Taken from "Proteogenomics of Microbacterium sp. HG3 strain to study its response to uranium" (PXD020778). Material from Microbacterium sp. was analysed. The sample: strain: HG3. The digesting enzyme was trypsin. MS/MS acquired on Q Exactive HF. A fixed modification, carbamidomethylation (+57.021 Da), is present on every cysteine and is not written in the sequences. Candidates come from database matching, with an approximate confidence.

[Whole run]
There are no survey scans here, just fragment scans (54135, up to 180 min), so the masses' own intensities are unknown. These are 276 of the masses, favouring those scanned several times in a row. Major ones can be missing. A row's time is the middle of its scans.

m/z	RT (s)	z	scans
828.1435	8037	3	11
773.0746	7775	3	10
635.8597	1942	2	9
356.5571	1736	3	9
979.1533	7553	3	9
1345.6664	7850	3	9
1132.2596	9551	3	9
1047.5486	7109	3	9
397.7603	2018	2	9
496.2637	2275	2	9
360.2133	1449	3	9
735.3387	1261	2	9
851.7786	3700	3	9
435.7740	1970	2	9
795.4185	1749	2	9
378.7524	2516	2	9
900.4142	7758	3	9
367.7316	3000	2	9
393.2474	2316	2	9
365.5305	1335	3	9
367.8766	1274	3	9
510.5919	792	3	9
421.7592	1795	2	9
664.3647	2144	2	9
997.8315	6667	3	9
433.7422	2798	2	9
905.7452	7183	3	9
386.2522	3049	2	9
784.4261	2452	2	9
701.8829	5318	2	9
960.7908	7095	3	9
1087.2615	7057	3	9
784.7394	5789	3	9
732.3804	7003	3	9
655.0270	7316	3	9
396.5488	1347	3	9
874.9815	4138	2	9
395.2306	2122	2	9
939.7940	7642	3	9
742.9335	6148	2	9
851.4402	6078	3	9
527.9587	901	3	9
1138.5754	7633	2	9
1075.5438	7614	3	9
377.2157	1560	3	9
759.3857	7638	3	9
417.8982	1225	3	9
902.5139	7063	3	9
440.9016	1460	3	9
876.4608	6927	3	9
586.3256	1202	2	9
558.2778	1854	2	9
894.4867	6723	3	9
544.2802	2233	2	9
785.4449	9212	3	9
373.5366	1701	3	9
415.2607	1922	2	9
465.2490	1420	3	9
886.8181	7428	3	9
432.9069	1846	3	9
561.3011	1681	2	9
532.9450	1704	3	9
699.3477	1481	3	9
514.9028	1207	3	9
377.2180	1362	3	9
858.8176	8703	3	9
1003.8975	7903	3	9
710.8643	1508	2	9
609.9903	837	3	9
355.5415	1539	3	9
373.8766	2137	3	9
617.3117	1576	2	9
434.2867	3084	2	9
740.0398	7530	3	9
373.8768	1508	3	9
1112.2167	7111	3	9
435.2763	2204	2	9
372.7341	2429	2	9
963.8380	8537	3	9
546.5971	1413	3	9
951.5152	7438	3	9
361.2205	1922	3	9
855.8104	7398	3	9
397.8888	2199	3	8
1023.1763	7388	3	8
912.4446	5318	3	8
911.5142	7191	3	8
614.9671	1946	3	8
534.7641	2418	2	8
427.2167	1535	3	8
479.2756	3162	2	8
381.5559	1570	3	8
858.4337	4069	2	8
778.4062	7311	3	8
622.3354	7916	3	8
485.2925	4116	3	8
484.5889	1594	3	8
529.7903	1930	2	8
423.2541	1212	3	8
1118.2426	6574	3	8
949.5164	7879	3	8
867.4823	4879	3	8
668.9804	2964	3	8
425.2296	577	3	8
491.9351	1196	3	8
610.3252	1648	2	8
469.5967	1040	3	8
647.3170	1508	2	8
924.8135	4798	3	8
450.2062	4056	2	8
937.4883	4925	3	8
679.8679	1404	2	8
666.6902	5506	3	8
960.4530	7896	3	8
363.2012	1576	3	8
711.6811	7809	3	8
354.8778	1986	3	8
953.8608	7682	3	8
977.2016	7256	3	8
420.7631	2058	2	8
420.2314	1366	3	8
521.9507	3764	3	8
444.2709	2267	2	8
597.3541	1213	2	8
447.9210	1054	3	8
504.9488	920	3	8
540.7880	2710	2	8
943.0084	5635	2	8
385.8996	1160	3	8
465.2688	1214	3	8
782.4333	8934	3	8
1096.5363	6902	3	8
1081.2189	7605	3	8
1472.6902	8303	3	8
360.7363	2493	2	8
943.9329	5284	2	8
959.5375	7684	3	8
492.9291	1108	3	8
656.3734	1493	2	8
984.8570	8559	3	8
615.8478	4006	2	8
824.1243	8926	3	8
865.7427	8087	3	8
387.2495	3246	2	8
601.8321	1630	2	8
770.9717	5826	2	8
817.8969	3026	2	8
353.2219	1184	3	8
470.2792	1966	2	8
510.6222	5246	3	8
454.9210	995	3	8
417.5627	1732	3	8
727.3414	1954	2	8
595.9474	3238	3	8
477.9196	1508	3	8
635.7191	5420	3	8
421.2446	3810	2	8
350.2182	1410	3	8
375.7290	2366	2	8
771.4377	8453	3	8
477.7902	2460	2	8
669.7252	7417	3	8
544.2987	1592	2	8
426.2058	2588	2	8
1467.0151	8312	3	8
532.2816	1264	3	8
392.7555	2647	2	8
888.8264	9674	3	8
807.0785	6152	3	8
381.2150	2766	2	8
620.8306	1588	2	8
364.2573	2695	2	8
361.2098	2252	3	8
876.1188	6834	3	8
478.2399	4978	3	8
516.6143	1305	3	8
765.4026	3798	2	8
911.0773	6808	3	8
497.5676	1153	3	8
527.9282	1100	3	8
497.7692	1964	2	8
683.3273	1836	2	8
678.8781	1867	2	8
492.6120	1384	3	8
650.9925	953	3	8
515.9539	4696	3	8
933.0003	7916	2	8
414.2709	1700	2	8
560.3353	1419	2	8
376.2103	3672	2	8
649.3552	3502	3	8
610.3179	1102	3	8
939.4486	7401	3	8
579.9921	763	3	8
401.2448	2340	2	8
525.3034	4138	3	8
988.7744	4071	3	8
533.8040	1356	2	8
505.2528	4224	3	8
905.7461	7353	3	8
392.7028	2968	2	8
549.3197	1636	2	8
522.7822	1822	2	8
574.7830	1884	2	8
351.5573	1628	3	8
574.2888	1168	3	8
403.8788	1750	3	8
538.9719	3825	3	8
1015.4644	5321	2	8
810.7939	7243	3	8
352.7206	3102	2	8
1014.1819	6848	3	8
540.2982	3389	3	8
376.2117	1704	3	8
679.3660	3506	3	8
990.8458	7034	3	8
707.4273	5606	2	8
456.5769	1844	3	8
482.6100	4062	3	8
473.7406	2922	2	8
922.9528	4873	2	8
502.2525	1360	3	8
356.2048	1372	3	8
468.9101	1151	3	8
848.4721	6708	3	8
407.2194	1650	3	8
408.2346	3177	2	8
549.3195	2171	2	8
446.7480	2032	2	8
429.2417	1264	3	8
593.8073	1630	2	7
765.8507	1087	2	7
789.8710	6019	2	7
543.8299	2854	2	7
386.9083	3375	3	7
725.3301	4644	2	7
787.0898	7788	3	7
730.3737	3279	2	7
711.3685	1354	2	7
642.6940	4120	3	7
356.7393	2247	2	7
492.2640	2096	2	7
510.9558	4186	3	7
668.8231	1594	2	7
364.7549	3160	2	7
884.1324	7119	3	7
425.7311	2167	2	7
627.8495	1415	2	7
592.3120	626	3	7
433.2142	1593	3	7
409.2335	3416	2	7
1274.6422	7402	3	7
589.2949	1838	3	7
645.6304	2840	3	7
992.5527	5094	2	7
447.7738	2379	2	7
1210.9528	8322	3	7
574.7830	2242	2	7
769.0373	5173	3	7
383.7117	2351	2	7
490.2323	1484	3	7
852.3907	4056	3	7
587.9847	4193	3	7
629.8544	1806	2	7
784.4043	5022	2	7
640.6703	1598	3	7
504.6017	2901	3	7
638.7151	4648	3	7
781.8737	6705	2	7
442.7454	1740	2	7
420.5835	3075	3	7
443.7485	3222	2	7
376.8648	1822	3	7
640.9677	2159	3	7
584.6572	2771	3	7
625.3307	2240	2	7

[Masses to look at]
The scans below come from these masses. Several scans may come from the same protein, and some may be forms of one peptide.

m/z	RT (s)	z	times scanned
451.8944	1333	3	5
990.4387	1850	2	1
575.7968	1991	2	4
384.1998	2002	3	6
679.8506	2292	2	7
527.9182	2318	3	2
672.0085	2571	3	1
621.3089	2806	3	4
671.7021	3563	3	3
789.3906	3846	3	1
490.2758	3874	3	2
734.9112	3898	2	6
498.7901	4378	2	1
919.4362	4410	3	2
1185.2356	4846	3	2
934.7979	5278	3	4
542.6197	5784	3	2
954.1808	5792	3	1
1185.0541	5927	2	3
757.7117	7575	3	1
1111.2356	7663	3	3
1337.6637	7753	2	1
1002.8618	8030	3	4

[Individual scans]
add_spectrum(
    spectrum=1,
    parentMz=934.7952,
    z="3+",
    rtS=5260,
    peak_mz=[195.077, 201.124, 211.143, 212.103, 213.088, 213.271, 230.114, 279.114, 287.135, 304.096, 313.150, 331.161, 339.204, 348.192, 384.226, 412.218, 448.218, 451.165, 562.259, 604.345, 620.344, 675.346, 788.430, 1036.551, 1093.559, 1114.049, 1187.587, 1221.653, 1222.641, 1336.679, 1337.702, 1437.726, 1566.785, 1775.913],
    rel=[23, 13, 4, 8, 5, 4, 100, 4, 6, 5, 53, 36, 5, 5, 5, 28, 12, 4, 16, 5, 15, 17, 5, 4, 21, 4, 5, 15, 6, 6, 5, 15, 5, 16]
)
Interpreted peaks: 201.124: int TV, 211.143: int PL, 212.103: b2-H2O, 213.088: b2-NH3, 230.114: b2, 279.114: int FM, 287.135: y2-NH3, 304.096: int MGD, 313.150: b3-H2O, 331.161: b3, 339.204: int PLQ, 348.192: int TVF, 412.218: b4-H2O, 448.218: y4, 451.165: int FMGD, 562.259: y5, 675.346: y6, 788.430: y7, 1036.551: y9, 1093.559: y10, 1221.653: y11, 1336.679: y12, 1437.726: y13, 1775.913: y16
Candidate sequences: {"TQTVFMGDFPLQTDKGTFIINGSER": "very high, 99%"}
Protein: DNA-directed RNA polymerase subunit beta (NMQ05_03935, A0ACD4B8C8, Microbacterium maritypicum)

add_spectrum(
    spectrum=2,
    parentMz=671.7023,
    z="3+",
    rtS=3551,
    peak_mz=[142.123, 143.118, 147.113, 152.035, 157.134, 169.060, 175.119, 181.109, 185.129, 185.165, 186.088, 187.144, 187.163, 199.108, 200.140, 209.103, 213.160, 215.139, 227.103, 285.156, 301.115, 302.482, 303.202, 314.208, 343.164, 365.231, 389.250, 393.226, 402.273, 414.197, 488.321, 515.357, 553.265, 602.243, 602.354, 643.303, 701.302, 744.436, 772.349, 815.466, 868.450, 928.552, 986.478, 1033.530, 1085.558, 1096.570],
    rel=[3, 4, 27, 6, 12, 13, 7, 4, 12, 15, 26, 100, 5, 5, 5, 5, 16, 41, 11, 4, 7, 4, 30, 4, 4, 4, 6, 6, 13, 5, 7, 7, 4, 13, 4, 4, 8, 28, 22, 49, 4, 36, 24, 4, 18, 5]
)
Interpreted peaks: 147.113: y1, 157.134: int LA-CO, 185.129: int LA, 185.165: int IV-CO, 186.088: int AN, 187.144: a2, 200.140: int AK, 213.160: int IV, 215.139: b2, 301.115: int AND, 303.202: y3, 314.208: b3, 343.164: int NDL, 402.273: y4, 414.197: int LAND, 515.357: y5, 744.436: y7, 815.466: y8, 928.552: y9, 986.478: b10, 1085.558: b11
Candidate sequences: {"TIVAKGDGDEVLANDLVGVK": "very high, 99%"}

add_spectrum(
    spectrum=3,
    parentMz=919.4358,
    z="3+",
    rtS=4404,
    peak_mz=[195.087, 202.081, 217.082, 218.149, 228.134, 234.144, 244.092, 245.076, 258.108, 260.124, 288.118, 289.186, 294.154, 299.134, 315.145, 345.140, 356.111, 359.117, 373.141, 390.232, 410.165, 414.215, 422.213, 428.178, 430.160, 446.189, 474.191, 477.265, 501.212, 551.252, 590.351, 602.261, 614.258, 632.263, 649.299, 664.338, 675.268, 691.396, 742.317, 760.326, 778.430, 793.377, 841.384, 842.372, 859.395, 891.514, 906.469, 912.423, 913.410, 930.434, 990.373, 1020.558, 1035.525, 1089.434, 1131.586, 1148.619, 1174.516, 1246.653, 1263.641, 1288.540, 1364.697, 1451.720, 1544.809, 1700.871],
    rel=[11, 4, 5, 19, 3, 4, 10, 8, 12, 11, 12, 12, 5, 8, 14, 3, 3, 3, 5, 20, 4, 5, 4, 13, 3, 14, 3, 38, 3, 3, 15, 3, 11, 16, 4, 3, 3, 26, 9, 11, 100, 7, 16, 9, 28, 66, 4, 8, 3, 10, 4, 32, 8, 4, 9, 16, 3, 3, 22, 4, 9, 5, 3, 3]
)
Interpreted peaks: none made
Candidate sequences: unassigned

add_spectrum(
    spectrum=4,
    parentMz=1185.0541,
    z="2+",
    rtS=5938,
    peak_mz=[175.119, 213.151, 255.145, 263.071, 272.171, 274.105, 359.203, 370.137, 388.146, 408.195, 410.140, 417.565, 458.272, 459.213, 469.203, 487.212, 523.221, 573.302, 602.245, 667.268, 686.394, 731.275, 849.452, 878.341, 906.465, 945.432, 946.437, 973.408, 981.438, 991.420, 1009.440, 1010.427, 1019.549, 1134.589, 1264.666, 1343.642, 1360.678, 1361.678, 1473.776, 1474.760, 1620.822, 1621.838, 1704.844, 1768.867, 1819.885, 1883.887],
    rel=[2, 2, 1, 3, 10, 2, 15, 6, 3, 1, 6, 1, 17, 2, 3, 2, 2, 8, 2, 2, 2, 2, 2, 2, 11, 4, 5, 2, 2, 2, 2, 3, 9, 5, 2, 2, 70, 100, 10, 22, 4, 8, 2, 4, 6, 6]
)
Interpreted peaks: 175.119: y1, 255.145: y2-NH3, 263.071: int DM(+15.99), 272.171: y2, 274.105: int SGE, 359.203: y3, 370.137: b5-H2O, 388.146: b5, 408.195: int M(+15.99)FL, 410.140: int DM(+15.99)F, 458.272: y4, 469.203: b6-H2O, 487.212: b6, 523.221: int DM(+15.99)FL, 573.302: y5, 602.245: b7, 686.394: y6, 731.275: b8-H2O, 849.452: y7, 878.341: b9-H2O, 906.465: y8, 945.432: b10-CH4SO, 946.437: b10-CH4SO 13C, 981.438: a10, 991.420: b10-H2O, 1009.440: b10, 1019.549: y9, 1134.589: y10, 1343.642: y12-NH3, 1360.678: y12, 1361.678: y12 13C, 1473.776: y13, 1620.822: y14, 1621.838: y14 13C
Candidate sequences: {"GGSGEVDM(+15.99)FLPEDIGYIDVSPR": "very high, 99%"}
Protein: DNA-directed RNA polymerase subunit beta (NMQ05_03935, A0ACD4B8C8, Microbacterium maritypicum)

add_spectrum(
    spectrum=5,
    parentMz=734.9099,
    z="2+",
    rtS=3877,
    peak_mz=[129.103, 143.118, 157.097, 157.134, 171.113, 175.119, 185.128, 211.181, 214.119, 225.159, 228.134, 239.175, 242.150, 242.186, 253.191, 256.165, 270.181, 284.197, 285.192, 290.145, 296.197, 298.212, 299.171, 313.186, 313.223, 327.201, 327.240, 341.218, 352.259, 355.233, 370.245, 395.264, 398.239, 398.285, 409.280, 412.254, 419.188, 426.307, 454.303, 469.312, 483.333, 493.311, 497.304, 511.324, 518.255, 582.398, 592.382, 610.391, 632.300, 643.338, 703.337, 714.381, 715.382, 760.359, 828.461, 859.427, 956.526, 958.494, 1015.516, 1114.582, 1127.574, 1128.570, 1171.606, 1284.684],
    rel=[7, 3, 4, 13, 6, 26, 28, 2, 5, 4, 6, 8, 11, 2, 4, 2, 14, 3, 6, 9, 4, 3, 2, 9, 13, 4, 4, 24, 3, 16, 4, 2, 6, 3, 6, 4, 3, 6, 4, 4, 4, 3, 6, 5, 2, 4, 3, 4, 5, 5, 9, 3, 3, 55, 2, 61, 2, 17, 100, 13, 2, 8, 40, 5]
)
Interpreted peaks: 129.103: int GV-CO, 157.097: int GV, 157.134: a2, 175.119: y1, 185.128: b2, 214.119: int NV, 242.150: int AIG, 256.165: int VGV, 270.181: int IGV, 290.145: y2, 298.212: b3, 313.186: int GVGV, 327.201: int IGVG, 327.240: a4, 355.233: b4, 419.188: y3, 426.307: a5, 454.303: b5, 493.311: b6-H2O, 511.324: b6, 518.255: y4, 582.398: a7, 592.382: b7-H2O, 610.391: b7, 632.300: y5, 703.337: y6, 760.359: y7, 859.427: y8, 958.494: y9, 1015.516: y10, 1114.582: y11, 1171.606: y12, 1284.684: y13
Candidate sequences: {"LAIGVGVVGANVEDR": "very high, 99%"}
Further peaks fit a co-eluting peptide: LGGIGDQLAPEIER/2 at m/z 734.39, with 171.113: b2, 228.134: b3, 341.218: b4, 398.239: b5, 643.338: y5, 714.381: y6, 1127.574: y10

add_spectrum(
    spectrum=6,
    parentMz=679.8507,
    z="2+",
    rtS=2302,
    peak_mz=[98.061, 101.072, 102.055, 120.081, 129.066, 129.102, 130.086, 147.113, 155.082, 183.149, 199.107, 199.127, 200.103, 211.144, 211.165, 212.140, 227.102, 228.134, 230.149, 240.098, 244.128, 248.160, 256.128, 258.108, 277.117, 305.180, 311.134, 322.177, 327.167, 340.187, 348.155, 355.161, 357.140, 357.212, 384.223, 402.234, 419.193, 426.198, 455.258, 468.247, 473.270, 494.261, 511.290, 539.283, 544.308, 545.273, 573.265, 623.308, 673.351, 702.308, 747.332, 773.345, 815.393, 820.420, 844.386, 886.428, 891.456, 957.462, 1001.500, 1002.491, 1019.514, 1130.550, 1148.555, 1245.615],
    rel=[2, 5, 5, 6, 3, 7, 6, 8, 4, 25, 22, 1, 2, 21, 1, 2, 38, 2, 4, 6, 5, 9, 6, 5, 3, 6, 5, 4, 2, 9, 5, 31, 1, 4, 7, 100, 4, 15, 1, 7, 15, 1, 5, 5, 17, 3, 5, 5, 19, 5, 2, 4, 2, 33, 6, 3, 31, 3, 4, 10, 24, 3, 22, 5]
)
Interpreted peaks: 101.072: imm Q, 102.055: imm E, 120.081: imm F, 129.102: y1-H2O, 130.086: y1-NH3, 147.113: y1, 155.082: int PG, 183.149: a2, 199.107: int PE-CO, 200.103: int QA, 211.144: b2, 227.102: int PE, 230.149: y2-H2O, 240.098: int EQ-H2O, 248.160: y2, 256.128: int PGT, 258.108: int EQ, 277.117: int FE, 305.180: y3, 322.177: b3-H2O, 327.167: int APGT, 340.187: b3, 348.155: int AFE, 355.161: int PEQ, 384.223: y4-H2O, 402.234: y4, 419.193: int AFEA, 426.198: int PEQA, 455.258: y5-H2O, 468.247: b4, 473.270: y5, 511.290: a5, 539.283: b5, 544.308: y6, 573.265: int PEQAF, 623.308: y12^2, 673.351: y7, 702.308: int PEQAFE, 815.393: b7, 820.420: y8, 886.428: b8, 891.456: y9, 957.462: b9, 1001.500: y10-H2O, 1002.491: y10-NH3, 1019.514: y10, 1130.550: y11-H2O, 1148.555: y11, 1245.615: y12
Candidate sequences: {"LPEQAFEAAPGTK": "very high, 99%"}
Protein: DNA-directed RNA polymerase subunit beta (NMQ05_03935, A0ACD4B8C8, Microbacterium maritypicum)

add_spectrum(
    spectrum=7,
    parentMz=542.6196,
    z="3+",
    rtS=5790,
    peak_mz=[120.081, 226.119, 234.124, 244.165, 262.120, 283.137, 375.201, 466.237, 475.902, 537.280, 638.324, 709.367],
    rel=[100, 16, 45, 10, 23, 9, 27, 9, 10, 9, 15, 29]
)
Interpreted peaks: none made
Candidate sequences: unassigned

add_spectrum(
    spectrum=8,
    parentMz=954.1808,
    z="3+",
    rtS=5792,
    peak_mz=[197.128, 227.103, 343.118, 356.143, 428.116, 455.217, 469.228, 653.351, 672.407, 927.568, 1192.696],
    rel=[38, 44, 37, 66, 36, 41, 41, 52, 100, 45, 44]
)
Interpreted peaks: 197.128: b2, 227.103: int PE, 455.217: b4, 653.351: int PEEIAL, 672.407: y6, 927.568: y9, 1192.696: y11
Candidate sequences: {"VPEEIALIGFDDVAQAHQGVVPLTSVR": "low, 60%", "something else": "low, 40%"}

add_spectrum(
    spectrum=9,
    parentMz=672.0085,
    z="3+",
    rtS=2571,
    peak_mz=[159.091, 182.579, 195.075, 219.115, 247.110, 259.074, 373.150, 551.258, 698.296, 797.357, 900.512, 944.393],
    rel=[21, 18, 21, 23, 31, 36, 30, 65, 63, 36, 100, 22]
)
Interpreted peaks: 219.115: int VM(+15.99)-CO, 247.110: int VM(+15.99), 551.258: b6, 698.296: b7, 797.357: b8, 900.512: y9, 944.393: b9
Candidate sequences: {"HGAEGVM(+15.99)VM(+15.99)VAPNGTTVALK": "high, 90%"}

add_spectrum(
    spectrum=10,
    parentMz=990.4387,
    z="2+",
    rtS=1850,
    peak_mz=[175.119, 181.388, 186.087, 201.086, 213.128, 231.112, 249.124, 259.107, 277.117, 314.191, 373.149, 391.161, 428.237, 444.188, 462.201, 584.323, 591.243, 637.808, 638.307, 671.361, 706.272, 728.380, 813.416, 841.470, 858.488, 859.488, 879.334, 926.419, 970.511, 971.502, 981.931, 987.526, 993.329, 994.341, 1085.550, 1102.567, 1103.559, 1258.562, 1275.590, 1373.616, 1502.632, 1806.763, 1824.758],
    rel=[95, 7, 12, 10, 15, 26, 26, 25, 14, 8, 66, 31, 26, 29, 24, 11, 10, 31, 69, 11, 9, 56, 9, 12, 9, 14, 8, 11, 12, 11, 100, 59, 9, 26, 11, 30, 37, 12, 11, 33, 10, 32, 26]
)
Interpreted peaks: 175.119: y1, 186.087: int NA, 201.086: int AE, 249.124: a2, 259.107: b2-H2O, 277.117: b2, 314.191: y2-NH3, 373.149: b3-H2O, 391.161: b3, 428.237: y3-NH3, 444.188: b4-H2O, 462.201: b4, 584.323: y5-NH3, 591.243: b5, 637.808: y12^2, 671.361: y6-NH3, 706.272: b6, 728.380: y7-NH3, 841.470: y8-NH3, 858.488: y8, 970.511: y9-NH3, 981.931: prec-NH3^2, 987.526: y9, 993.329: b9, 1085.550: y10-NH3, 1102.567: y10
Candidate sequences: {"EFNAEDGDDELGSGVNRR": "very high, 99%"}
Protein: DNA-directed RNA polymerase subunit beta (NMQ05_03935, A0ACD4B8C8, Microbacterium maritypicum)

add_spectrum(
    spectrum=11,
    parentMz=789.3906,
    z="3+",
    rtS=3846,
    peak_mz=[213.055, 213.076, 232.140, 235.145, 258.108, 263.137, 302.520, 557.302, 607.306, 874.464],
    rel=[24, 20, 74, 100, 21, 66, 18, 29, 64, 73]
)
Interpreted peaks: 232.140: y2, 557.302: b6, 607.306: b12^2
Candidate sequences: {"VASDLAETAQRALARSM(+15.99)ESMGR": "very low, 15%", "VASDLAETAQRALARSMESM(+15.99)GR": "very low, 15%", "something else": "moderate, 70%"}
Same sequence; the site is what is uncertain.
Protein: Uncharacterized protein (MTE01_18080, A0A4Y3QMI1, Microbacterium testaceum), if the peptide is right

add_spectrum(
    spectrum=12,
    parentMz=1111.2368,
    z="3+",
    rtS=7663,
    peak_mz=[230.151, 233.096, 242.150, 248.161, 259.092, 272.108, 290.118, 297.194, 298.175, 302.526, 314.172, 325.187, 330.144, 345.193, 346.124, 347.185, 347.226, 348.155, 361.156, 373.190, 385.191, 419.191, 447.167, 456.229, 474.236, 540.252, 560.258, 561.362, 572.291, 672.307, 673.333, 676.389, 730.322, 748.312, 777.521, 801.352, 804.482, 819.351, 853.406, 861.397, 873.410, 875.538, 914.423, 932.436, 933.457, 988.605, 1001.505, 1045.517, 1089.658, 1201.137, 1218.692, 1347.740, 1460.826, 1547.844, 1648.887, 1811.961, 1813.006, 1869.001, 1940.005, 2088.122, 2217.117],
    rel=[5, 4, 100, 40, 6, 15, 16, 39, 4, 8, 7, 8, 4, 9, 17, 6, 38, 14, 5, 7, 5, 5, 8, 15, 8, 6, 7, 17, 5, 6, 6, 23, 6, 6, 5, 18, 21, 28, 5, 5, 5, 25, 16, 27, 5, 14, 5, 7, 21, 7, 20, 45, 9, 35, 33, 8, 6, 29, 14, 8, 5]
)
Interpreted peaks: 230.151: y2-H2O, 233.096: int MT, 242.150: b3, 248.161: y2, 259.092: int EE, 272.108: int GMT-H2O, 290.118: int GMT, 314.172: int LAE, 330.144: int AEF-H2O, 345.193: a4, 346.124: int SEE, 347.226: y3, 348.155: int AEF, 373.190: b4, 419.191: int AEFA, 456.229: b5-H2O, 474.236: b5, 561.362: y5, 672.307: b7-H2O, 676.389: y6, 801.352: b8-H2O, 804.482: y7, 819.351: b8, 914.423: b9-H2O, 932.436: b9, 988.605: y9, 1045.517: b10, 1089.658: y10, 1218.692: y11, 1347.740: y12, 1460.826: y13, 1547.844: y14, 1648.887: y15, 1811.961: y16, 1869.001: y17, 1940.005: y18
Candidate sequences: {"ALGMTSEEILAEFAGYTSIEETLAKDTIVTK": "very high, 99%"}
Protein: DNA-directed RNA polymerase subunit beta (NMQ05_03935, A0ACD4B8C8, Microbacterium maritypicum)

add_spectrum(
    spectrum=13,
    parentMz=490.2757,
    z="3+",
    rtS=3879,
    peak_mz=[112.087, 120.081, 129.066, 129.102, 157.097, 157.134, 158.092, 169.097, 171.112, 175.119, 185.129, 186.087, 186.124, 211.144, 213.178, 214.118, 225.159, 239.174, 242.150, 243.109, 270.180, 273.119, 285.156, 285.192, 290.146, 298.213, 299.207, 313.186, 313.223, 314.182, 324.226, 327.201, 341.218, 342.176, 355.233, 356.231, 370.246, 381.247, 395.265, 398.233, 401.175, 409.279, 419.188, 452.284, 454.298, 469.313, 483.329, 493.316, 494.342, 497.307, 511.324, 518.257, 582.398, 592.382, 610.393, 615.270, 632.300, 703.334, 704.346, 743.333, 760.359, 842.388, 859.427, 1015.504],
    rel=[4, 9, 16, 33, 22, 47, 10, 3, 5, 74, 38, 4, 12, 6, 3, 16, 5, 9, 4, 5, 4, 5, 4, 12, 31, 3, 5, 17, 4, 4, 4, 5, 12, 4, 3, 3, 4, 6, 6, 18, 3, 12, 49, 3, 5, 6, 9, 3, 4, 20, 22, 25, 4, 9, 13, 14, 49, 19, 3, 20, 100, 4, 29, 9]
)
The same neutral mass as scan 5, at another charge and at about the same time. Shared peaks include scan 5's y1, y2, y3, y4, y5, y6, y7 and y8.
Interpreted peaks: 112.087: imm R-NH3, 129.066: int GA, 129.102: int GV-CO, 157.097: int GV, 157.134: a2, 158.092: y1-NH3, 171.112: int IG, 175.119: y1, 185.129: b2, 186.087: int AN, 186.124: int NV-CO, 214.118: int NV, 242.150: int AIG, 243.109: int GAN, 270.180: int IGV, 273.119: y2-NH3, 285.156: int ANV, 290.146: y2, 298.213: b3, 313.186: int GVGV, 327.201: int IGVG, 341.218: int AIGV, 342.176: int VGAN, 355.233: b4, 401.175: y3-H2O, 419.188: y3, 454.298: b5, 483.329: a6, 493.316: b6-H2O, 511.324: b6, 518.257: y4, 582.398: a7, 592.382: b7-H2O, 610.393: b7, 615.270: y5-NH3, 632.300: y5, 703.334: y6, 743.333: y7-NH3, 760.359: y7, 859.427: y8
Candidate sequences: {"LAIGVGVVGANVEDR": "very high, 99%"}

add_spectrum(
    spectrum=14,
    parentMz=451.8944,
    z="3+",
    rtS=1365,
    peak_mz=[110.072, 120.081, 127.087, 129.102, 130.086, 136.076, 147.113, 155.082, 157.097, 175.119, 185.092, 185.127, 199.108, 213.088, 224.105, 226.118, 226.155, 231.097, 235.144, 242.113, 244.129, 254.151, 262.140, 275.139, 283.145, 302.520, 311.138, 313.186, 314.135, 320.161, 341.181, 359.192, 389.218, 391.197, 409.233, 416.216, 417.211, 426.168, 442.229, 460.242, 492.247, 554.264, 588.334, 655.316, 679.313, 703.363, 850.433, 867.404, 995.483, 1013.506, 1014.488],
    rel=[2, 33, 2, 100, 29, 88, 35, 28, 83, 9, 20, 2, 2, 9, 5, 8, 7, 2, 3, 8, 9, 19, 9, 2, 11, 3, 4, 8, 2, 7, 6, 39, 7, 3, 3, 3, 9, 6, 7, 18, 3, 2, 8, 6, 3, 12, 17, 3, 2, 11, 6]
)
Interpreted peaks: 120.081: imm F, 127.087: int PG-CO, 129.102: y1-H2O, 130.086: y1-NH3, 136.076: imm Y, 147.113: y1, 155.082: int PG, 157.097: a2, 185.092: b2, 199.108: int TP, 213.088: int PD, 224.105: b3-H2O, 242.113: b3, 244.129: y2-H2O, 254.151: int PGV, 262.140: y2, 283.145: int YF-CO, 311.138: int YF, 313.186: a4, 314.135: int TPD, 320.161: int GVY, 341.181: b4, 359.192: y3, 391.197: int FDK, 417.211: int PGVY, 426.168: int YFD, 442.229: y4-H2O, 460.242: y4, 492.247: int FDKT, 554.264: int YFDK, 588.334: y5, 679.313: int PGVYFD, 703.363: y6, 850.433: y7, 995.483: b9
Candidate sequences: {"SPGVYFDKTPDK": "very high, 99%"}
Protein: DNA-directed RNA polymerase subunit beta (NMQ05_03935, A0ACD4B8C8, Microbacterium maritypicum)

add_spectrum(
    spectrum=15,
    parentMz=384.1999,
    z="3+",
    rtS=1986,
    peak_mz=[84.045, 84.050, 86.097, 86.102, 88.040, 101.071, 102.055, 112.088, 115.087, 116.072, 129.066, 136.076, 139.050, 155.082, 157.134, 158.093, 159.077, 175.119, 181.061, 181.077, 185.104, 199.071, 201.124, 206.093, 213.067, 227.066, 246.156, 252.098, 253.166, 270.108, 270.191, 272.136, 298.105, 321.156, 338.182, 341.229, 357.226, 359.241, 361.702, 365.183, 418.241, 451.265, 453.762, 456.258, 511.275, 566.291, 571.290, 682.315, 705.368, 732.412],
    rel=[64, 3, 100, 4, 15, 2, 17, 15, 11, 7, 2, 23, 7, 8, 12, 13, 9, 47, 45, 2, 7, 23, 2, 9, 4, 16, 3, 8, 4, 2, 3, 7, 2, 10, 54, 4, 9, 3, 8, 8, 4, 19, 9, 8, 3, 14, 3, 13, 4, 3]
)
Interpreted peaks: 84.045: imm E-H2O, 86.097: imm L/I, 88.040: imm D, 102.055: a1, 112.088: imm R-NH3, 136.076: imm Y, 158.093: y1-NH3, 175.119: y1, 227.066: b2-H2O, 270.191: int LR, 272.136: int RD, 298.105: b3-H2O, 321.156: y2-NH3, 338.182: y2, 341.229: int ALR, 361.702: y5^2, 418.241: y6^2, 451.265: y3, 453.762: y7^2, 456.258: int DALR, 511.275: y8^2, 566.291: y4, 682.315: b6-H2O, 705.368: y5-NH3
Candidate sequences: {"EDALRDIYR": "very high, 99%"}
Protein: DNA-directed RNA polymerase subunit beta (NMQ05_03935, A0ACD4B8C8, Microbacterium maritypicum)

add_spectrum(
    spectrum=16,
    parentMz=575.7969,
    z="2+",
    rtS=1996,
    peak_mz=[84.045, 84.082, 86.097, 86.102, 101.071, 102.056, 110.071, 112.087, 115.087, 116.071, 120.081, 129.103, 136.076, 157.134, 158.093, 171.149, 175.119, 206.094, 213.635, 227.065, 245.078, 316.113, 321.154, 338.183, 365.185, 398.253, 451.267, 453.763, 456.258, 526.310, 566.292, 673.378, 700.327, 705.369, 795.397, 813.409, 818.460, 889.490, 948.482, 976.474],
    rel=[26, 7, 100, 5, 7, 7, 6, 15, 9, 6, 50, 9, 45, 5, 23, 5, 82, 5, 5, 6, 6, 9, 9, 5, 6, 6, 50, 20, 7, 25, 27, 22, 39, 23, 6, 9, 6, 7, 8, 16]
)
The same neutral mass as scan 15, in a different charge state and at about the same time. The peaks in common include that scan's y1, y2, y3, y4 and y7^2.
Interpreted peaks: 84.045: imm E-H2O, 86.097: imm L/I, 102.056: a1, 112.087: imm R-NH3, 136.076: imm Y, 158.093: y1-NH3, 175.119: y1, 227.065: b2-H2O, 245.078: b2, 316.113: b3, 321.154: y2-NH3, 338.183: y2, 451.267: y3, 453.763: y7^2, 456.258: int DALR, 566.292: y4, 700.327: b6, 705.369: y5-NH3, 795.397: b7-H2O, 813.409: b7, 818.460: y6-NH3, 889.490: y7-NH3, 948.482: a8, 976.474: b8
Candidate sequences: {"EDALRDIYR": "very high, 99%"}
Protein: DNA-directed RNA polymerase subunit beta (NMQ05_03935, A0ACD4B8C8, Microbacterium maritypicum)

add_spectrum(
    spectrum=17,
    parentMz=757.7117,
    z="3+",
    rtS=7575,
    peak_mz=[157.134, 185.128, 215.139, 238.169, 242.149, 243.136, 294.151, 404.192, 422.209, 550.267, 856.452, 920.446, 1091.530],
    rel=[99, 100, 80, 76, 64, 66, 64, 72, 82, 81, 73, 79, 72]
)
Interpreted peaks: 157.134: a2, 185.128: b2, 215.139: int TL, 242.149: int QL, 243.136: int LE, 294.151: y2, 422.209: y3, 550.267: y4, 856.452: y7-CH4SO, 920.446: y7, 1091.530: b10
Candidate sequences: {"LATEAFTLEDFLEQLQQM(+15.99)K": "high, 90%"}

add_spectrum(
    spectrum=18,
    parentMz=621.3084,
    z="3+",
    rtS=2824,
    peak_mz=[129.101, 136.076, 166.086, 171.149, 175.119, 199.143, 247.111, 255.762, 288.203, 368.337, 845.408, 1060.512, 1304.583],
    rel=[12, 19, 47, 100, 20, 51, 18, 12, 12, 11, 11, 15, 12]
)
Interpreted peaks: 136.076: imm Y, 171.149: a2, 175.119: y1, 199.143: b2, 247.111: int VM(+15.99), 288.203: y2, 1060.512: y9, 1304.583: y11
Candidate sequences: {"VVVM(+15.99)LDEGGTQEYHLR": "high, 90%"}
Protein: DNA-directed RNA polymerase subunit beta (NMQ05_03935, A0ACD4B8C8, Microbacterium maritypicum)

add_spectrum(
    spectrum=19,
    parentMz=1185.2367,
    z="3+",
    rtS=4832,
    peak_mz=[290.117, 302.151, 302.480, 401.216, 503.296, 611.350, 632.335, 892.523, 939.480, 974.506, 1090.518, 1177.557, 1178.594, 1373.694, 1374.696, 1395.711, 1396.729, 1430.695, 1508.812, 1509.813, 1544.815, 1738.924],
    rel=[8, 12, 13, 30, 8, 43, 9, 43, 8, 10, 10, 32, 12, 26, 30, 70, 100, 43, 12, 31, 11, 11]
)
Interpreted peaks: none made
Candidate sequences: not identified

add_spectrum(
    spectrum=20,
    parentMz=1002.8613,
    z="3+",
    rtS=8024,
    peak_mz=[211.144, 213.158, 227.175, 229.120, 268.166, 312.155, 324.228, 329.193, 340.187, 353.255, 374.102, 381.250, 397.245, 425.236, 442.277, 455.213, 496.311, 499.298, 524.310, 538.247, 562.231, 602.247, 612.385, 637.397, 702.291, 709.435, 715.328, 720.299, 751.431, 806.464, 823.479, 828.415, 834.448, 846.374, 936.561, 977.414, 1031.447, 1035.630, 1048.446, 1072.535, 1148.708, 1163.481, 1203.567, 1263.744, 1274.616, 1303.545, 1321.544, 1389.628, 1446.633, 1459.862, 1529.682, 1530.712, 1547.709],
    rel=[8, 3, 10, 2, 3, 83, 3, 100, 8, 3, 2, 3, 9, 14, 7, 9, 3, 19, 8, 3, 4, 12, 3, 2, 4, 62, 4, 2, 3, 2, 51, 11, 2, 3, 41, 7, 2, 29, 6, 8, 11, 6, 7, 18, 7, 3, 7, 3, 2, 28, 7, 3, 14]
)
Interpreted peaks: 211.144: int LP, 213.158: int IV, 227.175: b2, 229.120: int DI, 268.166: int PLG, 312.155: int PVD, 324.228: b3, 329.193: y3, 340.187: int PIE, 381.250: int PLGI, 425.236: int PVDI, 442.277: y4, 455.213: int PIED, 499.298: y5, 524.310: int PVDIV, 562.231: int PFMAD, 602.247: int PIEDM(+15.99), 612.385: y6, 709.435: y7, 823.479: y8, 828.415: b7, 936.561: y9, 1035.630: y10, 1072.535: b9, 1148.708: y11, 1203.567: b10, 1263.744: y12, 1274.616: b11, 1459.862: y14, 1547.709: b14
Candidate sequences: {"ILPIEDM(+15.99)PFMADGTPVDIVLNPLGIPGR": "very high, 99%"}
Protein: DNA-directed RNA polymerase subunit beta (NMQ05_03935, A0ACD4B8C8, Microbacterium maritypicum)

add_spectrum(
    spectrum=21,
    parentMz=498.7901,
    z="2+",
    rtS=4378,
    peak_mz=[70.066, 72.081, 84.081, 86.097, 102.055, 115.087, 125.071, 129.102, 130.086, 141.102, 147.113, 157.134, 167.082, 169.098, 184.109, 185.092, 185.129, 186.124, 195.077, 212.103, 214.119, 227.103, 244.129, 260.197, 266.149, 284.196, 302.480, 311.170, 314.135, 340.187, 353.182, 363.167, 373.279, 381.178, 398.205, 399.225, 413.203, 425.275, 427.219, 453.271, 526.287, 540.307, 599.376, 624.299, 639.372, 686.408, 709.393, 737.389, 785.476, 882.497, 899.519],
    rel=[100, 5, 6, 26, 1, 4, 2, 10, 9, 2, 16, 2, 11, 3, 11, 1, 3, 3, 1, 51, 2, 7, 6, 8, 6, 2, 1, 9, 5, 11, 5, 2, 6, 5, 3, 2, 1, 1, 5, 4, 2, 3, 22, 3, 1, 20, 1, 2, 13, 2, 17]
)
Interpreted peaks: 70.066: imm P, 72.081: imm V, 84.081: imm K-NH3, 86.097: imm L/I, 102.055: imm E, 129.102: y1-H2O, 130.086: y1-NH3, 147.113: y1, 167.082: int SP-H2O, 184.109: a2, 185.092: int SP, 186.124: int NV-CO, 195.077: b2-NH3, 212.103: b2, 214.119: int NV, 227.103: int PE, 260.197: y2, 311.170: b3, 314.135: int SPE, 340.187: int PEL, 373.279: y3, 381.178: b4-NH3, 398.205: b4, 413.203: int VSPE, 427.219: int SPEL, 453.271: int PELL, 599.376: y5, 624.299: b6, 686.408: y6, 709.393: a7, 737.389: b7, 785.476: y7, 882.497: y8-NH3, 899.519: y8
Candidate sequences: {"PNVSPELLK": "very high, 99%"}
Protein: DNA-directed RNA polymerase subunit beta (NMQ05_03935, A0ACD4B8C8, Microbacterium maritypicum)

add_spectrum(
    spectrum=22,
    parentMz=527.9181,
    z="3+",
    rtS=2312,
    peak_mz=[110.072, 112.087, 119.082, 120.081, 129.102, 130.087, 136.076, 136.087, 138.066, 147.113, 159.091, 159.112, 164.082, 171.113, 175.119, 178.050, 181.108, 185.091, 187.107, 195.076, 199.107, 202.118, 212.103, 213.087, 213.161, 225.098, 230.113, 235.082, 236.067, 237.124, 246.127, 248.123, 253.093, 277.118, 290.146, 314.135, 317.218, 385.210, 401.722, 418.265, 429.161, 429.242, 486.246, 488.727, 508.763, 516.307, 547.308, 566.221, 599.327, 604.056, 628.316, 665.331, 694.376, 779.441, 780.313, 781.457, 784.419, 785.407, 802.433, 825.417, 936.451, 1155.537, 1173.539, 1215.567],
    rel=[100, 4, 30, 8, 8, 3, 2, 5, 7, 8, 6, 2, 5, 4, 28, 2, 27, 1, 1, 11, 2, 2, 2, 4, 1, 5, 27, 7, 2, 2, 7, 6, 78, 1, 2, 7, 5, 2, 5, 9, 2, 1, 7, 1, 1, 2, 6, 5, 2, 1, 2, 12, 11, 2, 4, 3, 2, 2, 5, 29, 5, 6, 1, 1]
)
Interpreted peaks: 110.072: imm H, 112.087: imm R-NH3, 159.091: imm W, 171.113: int LG, 175.119: y1, 185.091: int DP-CO, 199.107: int PT, 213.087: int DP, 225.098: a2, 235.082: b2-H2O, 253.093: b2, 290.146: y2, 314.135: int DPT, 401.722: y6^2, 429.161: int DPTD, 486.246: y4-NH3, 508.763: y8^2, 566.221: b5, 599.327: y5-NH3, 665.331: y11^2, 780.313: b7, 784.419: y6-H2O, 785.407: y6-NH3, 802.433: y6, 1215.567: y10-NH3
Candidate sequences: {"HDPTDVDWLGRDR": "high, 90%"}

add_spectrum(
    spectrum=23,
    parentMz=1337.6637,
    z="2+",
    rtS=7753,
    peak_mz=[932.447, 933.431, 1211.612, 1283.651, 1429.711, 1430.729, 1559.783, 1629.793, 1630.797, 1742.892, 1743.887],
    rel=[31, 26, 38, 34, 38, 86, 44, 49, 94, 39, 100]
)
Interpreted peaks: 932.447: b9, 1211.612: y11, 1429.711: y13, 1629.793: y15, 1630.797: y15 13C, 1742.892: y16
Candidate sequences: {"ALGMTSEEILAEFAGYTSIEETLAK": "low, 60%", "something else": "low, 40%"}
Protein: DNA-directed RNA polymerase subunit beta (NMQ05_03935, A0ACD4B8C8, Microbacterium maritypicum), if the peptide is right

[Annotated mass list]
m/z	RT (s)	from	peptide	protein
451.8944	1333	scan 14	SPGVYFDKTPDK	DNA-directed RNA polymerase subunit beta (A0ACD4B8C8)
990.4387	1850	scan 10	EFNAEDGDDELGSGVNRR	DNA-directed RNA polymerase subunit beta (A0ACD4B8C8)
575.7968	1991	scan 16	EDALRDIYR	DNA-directed RNA polymerase subunit beta (A0ACD4B8C8)
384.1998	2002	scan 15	EDALRDIYR	DNA-directed RNA polymerase subunit beta (A0ACD4B8C8)
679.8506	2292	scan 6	LPEQAFEAAPGTK	DNA-directed RNA polymerase subunit beta (A0ACD4B8C8)
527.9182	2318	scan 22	HDPTDVDWLGRDR	-
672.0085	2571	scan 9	HGAEGVM(+15.99)VM(+15.99)VAPNGTTVALK	-
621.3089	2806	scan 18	VVVM(+15.99)LDEGGTQEYHLR	DNA-directed RNA polymerase subunit beta (A0ACD4B8C8)
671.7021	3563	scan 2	TIVAKGDGDEVLANDLVGVK	-
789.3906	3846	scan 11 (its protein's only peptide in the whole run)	VASDLAETAQRALARSM(+15.99)ESMGR (only a guess)	Uncharacterized protein (A0A4Y3QMI1), if the peptide is right (rests on one peptide)
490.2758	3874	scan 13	LAIGVGVVGANVEDR	-
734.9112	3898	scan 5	LAIGVGVVGANVEDR	-
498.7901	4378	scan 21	PNVSPELLK	DNA-directed RNA polymerase subunit beta (A0ACD4B8C8)
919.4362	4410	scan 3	not assigned	-
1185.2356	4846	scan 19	not assigned	-
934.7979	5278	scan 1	TQTVFMGDFPLQTDKGTFIINGSER	DNA-directed RNA polymerase subunit beta (A0ACD4B8C8)
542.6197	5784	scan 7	not assigned	-
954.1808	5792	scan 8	VPEEIALIGFDDVAQAHQGVVPLTSVR (uncertain)	-
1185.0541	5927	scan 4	GGSGEVDM(+15.99)FLPEDIGYIDVSPR	DNA-directed RNA polymerase subunit beta (A0ACD4B8C8)
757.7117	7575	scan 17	LATEAFTLEDFLEQLQQM(+15.99)K	-
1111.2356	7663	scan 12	ALGMTSEEILAEFAGYTSIEETLAKDTIVTK	DNA-directed RNA polymerase subunit beta (A0ACD4B8C8)
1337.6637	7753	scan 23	ALGMTSEEILAEFAGYTSIEETLAK (uncertain)	DNA-directed RNA polymerase subunit beta (A0ACD4B8C8), if the peptide is right
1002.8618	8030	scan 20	ILPIEDM(+15.99)PFMADGTPVDIVLNPLGIPGR	DNA-directed RNA polymerase subunit beta (A0ACD4B8C8)

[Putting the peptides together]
- Scans 1, 4, 6, 10, 12, 14, 15, 16, 18, 20 and 21: 10 peptides of DNA-directed RNA polymerase subunit beta (NMQ05_03935, A0ACD4B8C8, Microbacterium maritypicum). These scans cover residues 137-161, 170-181, 228-267, 555-576, 650-665, 766-774, 844-861, 891-918 and 949-961 of its 1167 residues. Scan 23 may belong here too.